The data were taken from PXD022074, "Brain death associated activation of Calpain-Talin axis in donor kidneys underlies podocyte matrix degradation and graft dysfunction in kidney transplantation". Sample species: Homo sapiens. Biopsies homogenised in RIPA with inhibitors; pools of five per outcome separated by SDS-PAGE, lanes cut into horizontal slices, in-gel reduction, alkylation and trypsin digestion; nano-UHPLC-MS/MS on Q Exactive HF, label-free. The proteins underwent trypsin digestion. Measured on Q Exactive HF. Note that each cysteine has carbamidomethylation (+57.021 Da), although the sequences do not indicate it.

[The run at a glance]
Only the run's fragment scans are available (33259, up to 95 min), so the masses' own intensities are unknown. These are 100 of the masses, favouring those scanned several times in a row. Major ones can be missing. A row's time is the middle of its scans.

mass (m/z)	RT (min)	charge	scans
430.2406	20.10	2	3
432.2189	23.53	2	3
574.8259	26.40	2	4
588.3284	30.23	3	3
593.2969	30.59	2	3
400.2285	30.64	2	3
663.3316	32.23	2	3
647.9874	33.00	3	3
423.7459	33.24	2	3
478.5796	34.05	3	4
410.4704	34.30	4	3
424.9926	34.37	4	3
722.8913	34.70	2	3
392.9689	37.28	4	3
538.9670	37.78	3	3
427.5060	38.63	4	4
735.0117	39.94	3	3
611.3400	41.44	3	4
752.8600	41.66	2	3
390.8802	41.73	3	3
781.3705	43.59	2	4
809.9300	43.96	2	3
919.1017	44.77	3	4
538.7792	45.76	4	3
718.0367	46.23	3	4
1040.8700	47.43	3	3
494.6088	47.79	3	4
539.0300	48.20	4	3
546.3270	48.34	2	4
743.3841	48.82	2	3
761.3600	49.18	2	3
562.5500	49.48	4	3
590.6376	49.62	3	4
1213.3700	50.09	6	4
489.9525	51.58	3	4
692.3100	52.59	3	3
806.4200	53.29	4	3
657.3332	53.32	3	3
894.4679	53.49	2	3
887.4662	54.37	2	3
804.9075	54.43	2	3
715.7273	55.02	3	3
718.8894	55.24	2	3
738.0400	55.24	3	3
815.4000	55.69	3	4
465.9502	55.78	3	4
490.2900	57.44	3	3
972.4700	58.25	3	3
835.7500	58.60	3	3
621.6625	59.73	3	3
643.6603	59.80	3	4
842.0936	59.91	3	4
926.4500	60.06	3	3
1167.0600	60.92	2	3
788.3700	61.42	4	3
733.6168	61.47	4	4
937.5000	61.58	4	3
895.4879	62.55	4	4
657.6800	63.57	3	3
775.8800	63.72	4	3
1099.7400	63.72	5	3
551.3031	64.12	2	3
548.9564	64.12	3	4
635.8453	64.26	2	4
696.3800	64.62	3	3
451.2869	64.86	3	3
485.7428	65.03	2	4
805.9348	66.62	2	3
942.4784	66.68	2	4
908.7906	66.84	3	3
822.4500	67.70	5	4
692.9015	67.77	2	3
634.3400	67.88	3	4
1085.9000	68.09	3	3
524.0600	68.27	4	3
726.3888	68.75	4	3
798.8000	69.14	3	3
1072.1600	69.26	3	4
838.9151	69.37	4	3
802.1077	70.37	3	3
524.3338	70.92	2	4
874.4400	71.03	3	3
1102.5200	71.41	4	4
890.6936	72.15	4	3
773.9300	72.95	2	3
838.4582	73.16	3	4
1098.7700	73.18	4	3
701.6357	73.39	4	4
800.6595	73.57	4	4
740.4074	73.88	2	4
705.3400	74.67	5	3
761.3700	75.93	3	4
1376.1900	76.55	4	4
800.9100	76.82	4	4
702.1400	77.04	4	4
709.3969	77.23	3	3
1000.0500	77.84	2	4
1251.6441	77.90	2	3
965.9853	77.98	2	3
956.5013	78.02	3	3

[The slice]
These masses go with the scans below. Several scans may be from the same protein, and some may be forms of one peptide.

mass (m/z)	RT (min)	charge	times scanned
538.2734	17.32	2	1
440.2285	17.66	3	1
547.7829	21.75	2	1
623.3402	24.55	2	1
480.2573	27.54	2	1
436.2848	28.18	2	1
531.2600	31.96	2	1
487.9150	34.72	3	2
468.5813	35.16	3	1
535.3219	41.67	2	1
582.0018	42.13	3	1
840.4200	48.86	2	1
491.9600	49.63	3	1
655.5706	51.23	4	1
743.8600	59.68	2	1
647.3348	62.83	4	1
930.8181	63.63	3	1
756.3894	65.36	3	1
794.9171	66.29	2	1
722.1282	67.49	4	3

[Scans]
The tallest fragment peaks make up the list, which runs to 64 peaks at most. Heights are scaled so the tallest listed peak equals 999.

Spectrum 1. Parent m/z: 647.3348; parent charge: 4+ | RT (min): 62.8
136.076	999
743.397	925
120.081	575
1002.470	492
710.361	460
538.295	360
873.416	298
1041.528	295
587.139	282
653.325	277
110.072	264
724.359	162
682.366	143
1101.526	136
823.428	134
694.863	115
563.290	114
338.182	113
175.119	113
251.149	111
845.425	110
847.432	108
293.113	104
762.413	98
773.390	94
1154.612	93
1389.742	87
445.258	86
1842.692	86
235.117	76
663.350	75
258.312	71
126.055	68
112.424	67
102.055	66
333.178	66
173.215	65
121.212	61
Candidate: YRGVSFYEVPPHLFAVADTVYR
Match probability: 99%
Peak assignments: 102.055 imm(E), 110.072 imm(H), 120.081 imm(F), 136.076 imm(Y), 175.119 y1, 235.117 int. PH, 251.149 int. HL, 293.113 int. YE, 338.182 y2, 538.295 y4, 563.290 b5, 653.325 y5, 682.366 a6, 694.863 y12(2+), 710.361 b6, 724.359 y6, 743.397 y13(2+), 773.390 b13(2+), 823.428 y7, 845.425 a7, 873.416 b7, 1002.470 b8, 1041.528 y9, 1101.526 b9, 1154.612 y10

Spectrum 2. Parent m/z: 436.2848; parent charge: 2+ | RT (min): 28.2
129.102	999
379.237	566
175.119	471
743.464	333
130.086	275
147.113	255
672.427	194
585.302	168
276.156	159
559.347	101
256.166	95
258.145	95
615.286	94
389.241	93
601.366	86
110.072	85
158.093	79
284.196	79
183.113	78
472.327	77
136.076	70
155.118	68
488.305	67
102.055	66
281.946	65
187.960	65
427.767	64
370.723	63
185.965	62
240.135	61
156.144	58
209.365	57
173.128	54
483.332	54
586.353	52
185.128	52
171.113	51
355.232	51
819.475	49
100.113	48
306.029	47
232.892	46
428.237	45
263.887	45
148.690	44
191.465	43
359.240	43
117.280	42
Candidate: KALAVLEK
Match probability: 99%
Peak assignments: 102.055 imm(E), 129.102 y1-H2O, 130.086 y1-NH3, 147.113 y1, 183.113 b2-NH3, 256.166 int. ALA, 258.145 y2-H2O, 276.156 y2, 284.196 int. LAV, 355.232 int. ALAV, 389.241 y3, 427.767 precursor-NH3(2+), 483.332 b5, 488.305 y4, 559.347 y5, 672.427 y6, 743.464 y7

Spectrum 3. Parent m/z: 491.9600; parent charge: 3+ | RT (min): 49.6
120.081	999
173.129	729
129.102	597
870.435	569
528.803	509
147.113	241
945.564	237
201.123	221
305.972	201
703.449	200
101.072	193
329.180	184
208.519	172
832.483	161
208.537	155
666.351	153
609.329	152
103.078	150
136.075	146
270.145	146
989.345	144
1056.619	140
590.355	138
Candidate: LSSLQLELSKLDK
Match probability: 90%
Peak assignments: 101.072 imm(Q), 129.102 y1-H2O, 147.113 y1, 173.129 a2, 201.123 b2, 270.145 b3-H2O, 329.180 int. SLQ, 528.803 y9-NH3(2+), 590.355 y5, 832.483 y7, 945.564 y8

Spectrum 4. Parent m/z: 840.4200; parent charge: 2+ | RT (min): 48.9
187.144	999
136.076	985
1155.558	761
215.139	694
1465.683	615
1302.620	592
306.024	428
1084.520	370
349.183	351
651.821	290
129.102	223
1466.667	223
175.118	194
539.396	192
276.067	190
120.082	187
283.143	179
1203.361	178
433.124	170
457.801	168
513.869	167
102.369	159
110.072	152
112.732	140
Candidate: TLYFADTYLKDSSR
Match probability: 90%
Peak assignments: 120.082 imm(F), 136.076 imm(Y), 175.118 y1, 187.144 a2, 215.139 b2, 349.183 y3, 651.821 y11(2+), 1084.520 y9, 1155.558 y10, 1302.620 y11, 1465.683 y12

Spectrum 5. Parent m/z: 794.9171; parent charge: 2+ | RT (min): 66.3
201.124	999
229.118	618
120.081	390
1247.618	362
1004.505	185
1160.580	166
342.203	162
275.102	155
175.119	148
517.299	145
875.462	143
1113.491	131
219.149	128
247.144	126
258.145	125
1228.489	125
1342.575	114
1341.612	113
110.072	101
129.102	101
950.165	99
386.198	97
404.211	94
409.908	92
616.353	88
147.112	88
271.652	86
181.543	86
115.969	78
Candidate: DIISGVEMQVLQEK
Match probability: 99%
Peak assignments: 129.102 y1-H2O, 147.112 y1, 201.124 a2, 229.118 b2, 258.145 y2-H2O, 342.203 b3, 386.198 y3-H2O, 404.211 y3, 517.299 y4, 875.462 y7, 1004.505 y8, 1160.580 y10, 1247.618 y11

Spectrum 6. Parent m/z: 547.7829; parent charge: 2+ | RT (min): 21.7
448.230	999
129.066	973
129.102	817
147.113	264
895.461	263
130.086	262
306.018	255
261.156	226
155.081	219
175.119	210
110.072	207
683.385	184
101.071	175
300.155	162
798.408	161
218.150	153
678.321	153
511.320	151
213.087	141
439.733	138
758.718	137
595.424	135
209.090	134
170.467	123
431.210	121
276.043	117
Candidate: GAAPDSHQLAK
Match probability: 99%
Peak assignments: 101.071 a2, 110.072 imm(H), 129.066 b2, 129.102 y1-H2O, 130.086 y1-NH3, 147.113 y1, 213.087 int. PD, 218.150 y2, 448.230 y8(2+), 678.321 int. PDSHQL, 683.385 y6, 798.408 y7, 895.461 y8

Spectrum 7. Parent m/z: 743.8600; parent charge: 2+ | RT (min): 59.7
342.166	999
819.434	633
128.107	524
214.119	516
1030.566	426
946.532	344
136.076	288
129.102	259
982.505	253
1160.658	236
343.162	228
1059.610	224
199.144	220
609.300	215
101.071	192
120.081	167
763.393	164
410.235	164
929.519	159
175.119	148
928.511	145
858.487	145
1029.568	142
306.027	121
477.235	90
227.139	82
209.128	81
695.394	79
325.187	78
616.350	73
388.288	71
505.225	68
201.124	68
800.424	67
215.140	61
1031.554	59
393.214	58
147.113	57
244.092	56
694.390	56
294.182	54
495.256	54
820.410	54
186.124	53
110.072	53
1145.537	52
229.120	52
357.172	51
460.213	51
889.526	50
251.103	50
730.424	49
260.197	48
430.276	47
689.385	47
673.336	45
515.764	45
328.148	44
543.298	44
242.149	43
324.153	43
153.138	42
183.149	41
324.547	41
Candidate: (+42.01)-LADYYPINSNFK
Match probability: 85%
Peak assignments: 120.081 imm(F), 128.107 a1, 129.102 y1-H2O, 136.076 imm(Y), 147.113 y1, 199.144 a2, 209.128 b2-H2O, 227.139 b2, 294.182 y2, 324.153 b3-H2O, 325.187 int. PIN, 342.166 b3, 477.235 a4, 495.256 y4, 505.225 b4, 609.300 y5, 819.434 y7, 982.505 y8

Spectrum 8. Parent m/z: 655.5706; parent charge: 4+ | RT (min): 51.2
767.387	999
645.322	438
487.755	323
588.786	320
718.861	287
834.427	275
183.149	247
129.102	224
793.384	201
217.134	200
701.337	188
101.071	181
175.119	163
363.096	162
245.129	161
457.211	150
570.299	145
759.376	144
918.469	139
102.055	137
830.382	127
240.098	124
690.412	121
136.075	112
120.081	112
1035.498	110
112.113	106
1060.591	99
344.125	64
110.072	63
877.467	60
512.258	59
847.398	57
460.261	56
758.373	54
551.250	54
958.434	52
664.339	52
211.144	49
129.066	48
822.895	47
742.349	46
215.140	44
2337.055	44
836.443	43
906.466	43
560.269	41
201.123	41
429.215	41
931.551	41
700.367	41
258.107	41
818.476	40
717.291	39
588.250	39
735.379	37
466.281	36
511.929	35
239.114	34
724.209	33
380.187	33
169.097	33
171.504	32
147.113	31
Candidate: IPMDIMEQQPFLSDSKPSDRER
Match probability: 98%
Peak assignments: 101.071 imm(Q), 102.055 imm(E), 120.081 imm(F), 175.119 y1, 183.149 a2, 201.123 int. LS, 211.144 b2, 217.134 int. PF-CO, 240.098 int. EQ-H2O, 245.129 int. PF, 258.107 int. EQ, 344.125 int. PMD, 380.187 y6(2+), 429.215 a4, 457.211 b4, 460.261 y3, 487.755 y8(2+), 511.929 y13(3+), 560.269 int. PFLSD, 570.299 b5, 588.250 int. PMDIM, 588.786 y10(2+), 645.322 y11(2+), 701.337 b6, 717.291 int. PMDIME, 718.861 y12(2+), 742.349 y6-NH3, 758.373 y13-H2O(2+), 759.376 y6, 767.387 y13(2+), 822.895 y14-NH3(2+), 830.382 b7, 958.434 b8

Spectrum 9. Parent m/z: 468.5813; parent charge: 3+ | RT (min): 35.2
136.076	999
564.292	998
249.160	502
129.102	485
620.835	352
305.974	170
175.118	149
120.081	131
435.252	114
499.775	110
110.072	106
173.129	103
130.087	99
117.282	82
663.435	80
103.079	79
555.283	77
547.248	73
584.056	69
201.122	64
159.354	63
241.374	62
Candidate: YIEELERGPAAR
Match probability: 90%
Peak assignments: 136.076 imm(Y), 175.118 y1, 249.160 a2, 435.252 y8(2+), 499.775 y9(2+), 555.283 y10-H2O(2+), 564.292 y10(2+), 620.835 y11(2+)

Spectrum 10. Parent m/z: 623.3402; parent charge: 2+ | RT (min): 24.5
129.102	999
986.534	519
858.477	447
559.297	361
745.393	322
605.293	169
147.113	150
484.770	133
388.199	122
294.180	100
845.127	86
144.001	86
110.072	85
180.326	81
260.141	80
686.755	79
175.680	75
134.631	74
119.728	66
Candidate: MKQLANQTVGR
Match probability: 90%
Peak assignments: 260.141 b2, 388.199 b3, 484.770 y9-H2O(2+), 745.393 y7, 858.477 y8, 986.534 y9

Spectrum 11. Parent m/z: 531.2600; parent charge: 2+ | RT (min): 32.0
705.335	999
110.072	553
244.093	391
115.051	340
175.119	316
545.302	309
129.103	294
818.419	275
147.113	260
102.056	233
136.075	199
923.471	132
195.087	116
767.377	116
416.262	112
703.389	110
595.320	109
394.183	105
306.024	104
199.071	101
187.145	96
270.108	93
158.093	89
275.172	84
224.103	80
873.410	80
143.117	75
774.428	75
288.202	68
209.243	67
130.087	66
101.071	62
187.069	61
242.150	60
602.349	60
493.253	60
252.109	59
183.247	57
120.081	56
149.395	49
Candidate: GGEICEQLR
Match probability: 90%
Peak assignments: 101.071 imm(Q), 102.056 imm(E), 115.051 b2, 158.093 y1-NH3, 175.119 y1, 187.069 int. GE, 242.150 int. QL, 244.093 b3, 288.202 y2, 416.262 y3, 545.302 y4, 705.335 y5, 818.419 y6

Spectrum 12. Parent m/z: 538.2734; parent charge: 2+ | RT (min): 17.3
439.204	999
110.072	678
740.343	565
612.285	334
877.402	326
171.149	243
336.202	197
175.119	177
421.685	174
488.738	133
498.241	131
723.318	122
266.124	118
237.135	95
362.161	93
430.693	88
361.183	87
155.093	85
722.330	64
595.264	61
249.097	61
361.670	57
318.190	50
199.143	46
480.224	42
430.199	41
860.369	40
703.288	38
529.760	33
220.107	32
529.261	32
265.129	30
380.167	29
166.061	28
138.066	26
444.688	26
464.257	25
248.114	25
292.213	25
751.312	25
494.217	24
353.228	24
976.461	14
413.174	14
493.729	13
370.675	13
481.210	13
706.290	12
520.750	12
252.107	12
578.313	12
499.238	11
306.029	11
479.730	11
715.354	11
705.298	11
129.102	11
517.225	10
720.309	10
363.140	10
Candidate: VVHQNHGER
Match probability: 99%
Peak assignments: 110.072 imm(H), 171.149 a2, 175.119 y1, 199.143 b2, 237.135 int. VH, 252.107 int. NH, 266.124 int. HQ, 318.190 b3-H2O, 336.202 b3, 361.183 y3, 361.670 y6-H2O(2+), 362.161 y6-NH3(2+), 370.675 y6(2+), 380.167 int. HQN, 430.199 y7-H2O(2+), 430.693 y7-NH3(2+), 439.204 y7(2+), 464.257 b4, 479.730 y8-H2O(2+), 481.210 y4-NH3, 488.738 y8(2+), 498.241 y4, 517.225 int. HQNH, 529.760 precursor-NH3(2+), 612.285 y5, 722.330 y6-H2O, 723.318 y6-NH3, 740.343 y6, 860.369 y7-NH3, 877.402 y7, 976.461 y8

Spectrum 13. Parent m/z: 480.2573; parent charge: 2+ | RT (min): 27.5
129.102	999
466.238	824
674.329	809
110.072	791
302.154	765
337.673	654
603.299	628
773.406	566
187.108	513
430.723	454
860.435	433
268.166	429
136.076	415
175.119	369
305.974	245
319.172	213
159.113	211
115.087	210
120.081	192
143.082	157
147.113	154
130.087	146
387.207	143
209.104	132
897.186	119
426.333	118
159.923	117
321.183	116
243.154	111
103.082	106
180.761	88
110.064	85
Candidate: VSVAHFGSR
Match probability: 99%
Peak assignments: 110.072 imm(H), 120.081 imm(F), 159.113 a2, 175.119 y1, 187.108 b2, 209.104 int. AH, 268.166 b3-H2O, 302.154 y5(2+), 319.172 y3, 337.673 y6(2+), 387.207 y7(2+), 430.723 y8(2+), 466.238 y4, 603.299 y5, 674.329 y6, 773.406 y7, 860.435 y8

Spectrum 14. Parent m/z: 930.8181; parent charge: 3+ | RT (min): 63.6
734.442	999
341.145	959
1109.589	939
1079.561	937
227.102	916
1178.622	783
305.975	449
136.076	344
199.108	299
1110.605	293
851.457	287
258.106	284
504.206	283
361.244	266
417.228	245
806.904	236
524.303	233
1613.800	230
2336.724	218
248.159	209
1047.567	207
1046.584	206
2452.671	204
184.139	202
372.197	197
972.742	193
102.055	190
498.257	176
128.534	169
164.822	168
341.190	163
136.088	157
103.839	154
Candidate: unknown

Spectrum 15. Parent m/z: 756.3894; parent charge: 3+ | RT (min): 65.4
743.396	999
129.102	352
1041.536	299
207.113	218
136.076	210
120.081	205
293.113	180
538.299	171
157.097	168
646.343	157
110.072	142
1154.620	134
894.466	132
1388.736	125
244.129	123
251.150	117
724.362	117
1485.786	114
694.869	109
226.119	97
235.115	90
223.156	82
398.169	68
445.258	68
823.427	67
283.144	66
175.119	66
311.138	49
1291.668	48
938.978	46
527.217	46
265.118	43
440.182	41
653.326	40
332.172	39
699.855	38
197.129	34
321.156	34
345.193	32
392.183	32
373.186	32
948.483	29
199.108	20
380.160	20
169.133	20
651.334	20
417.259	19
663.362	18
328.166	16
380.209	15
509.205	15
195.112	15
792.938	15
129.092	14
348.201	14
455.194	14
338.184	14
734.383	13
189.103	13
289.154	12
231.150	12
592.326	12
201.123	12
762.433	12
Against scan 1, the neutral mass is about 319.16 Da lighter. Recurring here: scan 1's y4, y5, y6, y7, y9, y10, y12(2+) and y13(2+). Moved by the same mass: scan 1's b5 to 244.129 (b3 here).
Candidate: GVSFYEVPPHLFAVADTVYR
Match probability: 99%
Peak assignments: 110.072 imm(H), 120.081 imm(F), 129.102 a2, 136.076 imm(Y), 157.097 b2, 169.133 int. VP-CO, 175.119 y1, 195.112 int. PP, 197.129 int. VP, 201.123 int. TV, 223.156 int. HL-CO, 226.119 b3-H2O, 244.129 b3, 251.150 int. HL, 265.118 int. YE-CO, 283.144 int. FY-CO, 293.113 int. YE, 311.138 int. FY, 321.156 y2-NH3, 332.172 int. PPH, 338.184 y2, 348.201 int. PHL, 373.186 b4-H2O, 380.160 int. SFY-H2O, 392.183 int. YEV, 398.169 int. SFY, 440.182 int. FYE, 445.258 int. PPHL, 527.217 int. SFYE, 538.299 y4, 592.326 int. PPHLF, 646.343 y11(2+), 653.326 y5, 663.362 int. PPHLFA, 694.869 y12(2+), 724.362 y6, 743.396 y13(2+), 792.938 y14(2+), 823.427 y7, 894.466 y8, 938.978 y16(2+), 1041.536 y9, 1154.620 y10, 1291.668 y11, 1388.736 y12, 1485.786 y13

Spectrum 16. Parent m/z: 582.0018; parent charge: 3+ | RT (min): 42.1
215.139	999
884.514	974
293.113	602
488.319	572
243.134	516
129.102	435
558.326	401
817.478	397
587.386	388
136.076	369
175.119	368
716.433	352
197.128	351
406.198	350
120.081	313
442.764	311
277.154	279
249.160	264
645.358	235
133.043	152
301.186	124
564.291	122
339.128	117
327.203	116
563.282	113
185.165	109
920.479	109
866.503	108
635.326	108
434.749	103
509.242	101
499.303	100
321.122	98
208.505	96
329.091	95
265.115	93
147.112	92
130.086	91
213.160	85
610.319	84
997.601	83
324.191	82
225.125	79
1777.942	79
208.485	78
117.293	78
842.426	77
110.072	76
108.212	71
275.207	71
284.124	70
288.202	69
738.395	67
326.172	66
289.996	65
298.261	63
Candidate: ELVLYEIPTKPGEKK
Match probability: 99%
Peak assignments: 129.102 y1-H2O, 130.086 y1-NH3, 136.076 imm(Y), 147.112 y1, 215.139 a2, 225.125 b2-H2O, 243.134 b2, 275.207 y2, 284.124 int. PGE, 324.191 b3-H2O, 327.203 int. PTK, 406.198 int. LYE, 442.764 y8(2+), 499.303 y9(2+), 558.326 y5, 610.319 int. PTKPGE, 645.358 y11(2+), 866.503 y8-H2O, 884.514 y8, 997.601 y9

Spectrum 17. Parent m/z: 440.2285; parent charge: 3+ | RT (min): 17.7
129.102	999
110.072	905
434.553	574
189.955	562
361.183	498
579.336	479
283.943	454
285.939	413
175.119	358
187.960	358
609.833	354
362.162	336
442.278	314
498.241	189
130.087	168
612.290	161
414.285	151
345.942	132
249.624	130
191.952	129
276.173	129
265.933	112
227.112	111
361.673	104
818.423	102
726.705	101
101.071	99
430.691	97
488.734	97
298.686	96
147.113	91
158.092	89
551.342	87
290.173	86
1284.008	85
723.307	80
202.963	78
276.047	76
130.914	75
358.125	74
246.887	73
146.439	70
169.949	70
Compared with scan 12, the neutral mass is about 243.13 Da heavier. Shared peaks include scan 12's y1, y3, y4, y5 and y8(2+). Moved by the same mass: scan 12's b2 to 442.278 (b4 here), b3 to 579.336 (b5 here).
Candidate: SRVVHQNHGER
Match probability: 99%
Peak assignments: 101.071 imm(Q), 110.072 imm(H), 158.092 y1-NH3, 175.119 y1, 227.112 b2-NH3, 249.624 y4(2+), 290.173 b5(2+), 361.183 y3, 361.673 y6-H2O(2+), 362.162 y6-NH3(2+), 414.285 a4, 430.691 y7-NH3(2+), 434.553 precursor-NH3(3+), 442.278 b4, 488.734 y8(2+), 498.241 y4, 551.342 a5, 579.336 b5, 612.290 y5

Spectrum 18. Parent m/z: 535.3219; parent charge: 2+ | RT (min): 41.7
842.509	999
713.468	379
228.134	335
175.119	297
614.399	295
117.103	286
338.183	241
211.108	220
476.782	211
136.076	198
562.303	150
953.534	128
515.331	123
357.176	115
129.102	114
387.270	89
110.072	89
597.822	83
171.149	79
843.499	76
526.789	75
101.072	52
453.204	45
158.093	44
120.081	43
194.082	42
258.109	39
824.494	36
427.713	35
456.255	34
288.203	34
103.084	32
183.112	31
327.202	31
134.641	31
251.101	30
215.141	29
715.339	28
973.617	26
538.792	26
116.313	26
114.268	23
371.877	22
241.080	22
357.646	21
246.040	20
Candidate: VQEVVQVLR
Match probability: 99%
Peak assignments: 101.072 imm(Q), 158.093 y1-NH3, 175.119 y1, 211.108 b2-NH3, 228.134 b2, 258.109 int. QE, 288.203 y2, 327.202 int. VVQ, 357.176 b3, 387.270 y3, 476.782 y8-H2O(2+), 515.331 y4, 614.399 y5, 713.468 y6, 824.494 y7-H2O, 842.509 y7, 953.534 y8-NH3

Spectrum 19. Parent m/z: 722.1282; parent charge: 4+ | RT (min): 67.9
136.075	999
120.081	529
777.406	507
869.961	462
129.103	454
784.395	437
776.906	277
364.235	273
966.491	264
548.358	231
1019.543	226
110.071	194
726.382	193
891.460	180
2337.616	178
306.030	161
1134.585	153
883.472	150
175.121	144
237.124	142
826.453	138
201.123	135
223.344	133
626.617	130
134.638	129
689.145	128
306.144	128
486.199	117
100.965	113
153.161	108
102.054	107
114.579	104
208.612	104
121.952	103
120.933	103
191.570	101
Candidate: LLHYAGEVTYSVTGFLDKNNDLLFR
Match probability: 99%
Peak assignments: 102.054 imm(E), 110.071 imm(H), 120.081 imm(F), 136.075 imm(Y), 175.121 y1, 201.123 int. VT, 306.144 int. TGF, 364.235 b3, 548.358 y4, 726.382 y12(2+), 776.906 y13(2+), 777.406 y13(2+) 13C, 784.395 b7, 826.453 y14(2+), 869.961 y15(2+), 883.472 b8, 891.460 y7, 966.491 b9-H2O, 1019.543 y8, 1134.585 y9

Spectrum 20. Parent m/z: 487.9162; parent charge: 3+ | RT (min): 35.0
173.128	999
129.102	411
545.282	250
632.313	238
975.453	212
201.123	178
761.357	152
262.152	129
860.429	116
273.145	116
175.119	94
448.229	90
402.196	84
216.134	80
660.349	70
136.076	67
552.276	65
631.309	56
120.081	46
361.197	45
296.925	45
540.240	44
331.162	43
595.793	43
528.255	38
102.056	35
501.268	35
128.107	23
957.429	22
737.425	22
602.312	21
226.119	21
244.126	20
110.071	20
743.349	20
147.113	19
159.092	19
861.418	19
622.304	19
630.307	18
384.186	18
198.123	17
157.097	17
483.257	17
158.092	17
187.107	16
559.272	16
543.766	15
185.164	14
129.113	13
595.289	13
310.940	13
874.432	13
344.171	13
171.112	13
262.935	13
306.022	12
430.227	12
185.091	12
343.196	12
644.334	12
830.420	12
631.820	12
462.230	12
Candidate: SLASKDVESPSWR
Match probability: 99%
Peak assignments: 102.056 imm(E), 129.113 imm(R), 157.097 int. SP-CO, 158.092 y1-NH3, 159.092 imm(W), 173.128 a2, 175.119 y1, 185.091 int. SP, 198.123 int. SK-H2O, 201.123 b2, 216.134 int. SK, 244.126 int. KD, 273.145 y4(2+), 331.162 int. SKD, 343.196 int. KDV, 344.171 y2-NH3, 361.197 y2, 402.196 int. ASKD, 430.227 int. SKDV, 448.229 y3, 528.255 y4-NH3, 543.766 y9-NH3(2+), 545.282 y4, 552.276 y9(2+), 595.793 y10(2+), 602.312 b6, 622.304 y11-H2O(2+), 631.309 y11(2+), 632.313 y5, 743.349 y6-H2O, 761.357 y6, 830.420 b8, 860.429 y7, 975.453 y8

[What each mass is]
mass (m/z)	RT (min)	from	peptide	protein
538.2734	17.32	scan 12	VVHQNHGER	MYO1C
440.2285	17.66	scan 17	SRVVHQNHGER	MYO1C
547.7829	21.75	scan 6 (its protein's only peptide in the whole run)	GAAPDSHQLAK	TUT1 (rests on one peptide)
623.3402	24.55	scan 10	MKQLANQTVGR	ARHGAP17
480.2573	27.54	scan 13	VSVAHFGSR	LLGL2
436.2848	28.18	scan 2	KALAVLEK	ARHGAP17
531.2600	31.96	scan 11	GGEICEQLR	VARS2
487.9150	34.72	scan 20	SLASKDVESPSWR	MYO1C
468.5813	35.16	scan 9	YIEELERGPAAR	KANK3
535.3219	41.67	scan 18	VQEVVQVLR	VARS2
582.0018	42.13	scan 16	ELVLYEIPTKPGEKK	VARS2
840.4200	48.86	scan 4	TLYFADTYLKDSSR	LLGL2
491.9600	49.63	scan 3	LSSLQLELSKLDK	VARS2
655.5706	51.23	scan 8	IPMDIMEQQPFLSDSKPSDRER	SLC4A4
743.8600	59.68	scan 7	(+42.01)-LADYYPINSNFK	SLC4A4
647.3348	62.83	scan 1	YRGVSFYEVPPHLFAVADTVYR	MYO1C
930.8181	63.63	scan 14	no label	-
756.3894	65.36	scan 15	GVSFYEVPPHLFAVADTVYR	MYO1C
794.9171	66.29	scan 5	DIISGVEMQVLQEK	VARS2
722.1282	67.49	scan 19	LLHYAGEVTYSVTGFLDKNNDLLFR	MYO1C

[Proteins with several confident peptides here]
- Scans 1, 12, 15, 17, 19 and 20: 6 peptides of Unconventional myosin-Ic (MYO1C, O00159). These scans cover residues 104-125, 225-235, 400-412 and 544-568 of its 1063 residues.
- Scans 2 and 10: 2 peptides of Rho GTPase-activating protein 17 (ARHGAP17, Q68EM7). These scans cover residues 8-18 and 225-232 of its 881 residues.
- Scans 3, 5, 11, 16 and 18: 5 peptides of Valine--tRNA ligase, mitochondrial (VARS2, Q5ST30). These scans cover residues 80-94, 226-234, 671-684, 906-914 and 1031-1043 of its 1063 residues.
- Scans 4 and 13: 2 peptides of LLGL scribble cell polarity complex component 2 (LLGL2, Q6P1M3). These scans cover residues 715-728 and 846-854 of its 1020 residues.
- Scans 7 and 8: 2 peptides of Electrogenic sodium bicarbonate cotransporter 1 (SLC4A4, Q9Y6R1). These scans cover residues 607-618 and 1047-1068 of its 1079 residues.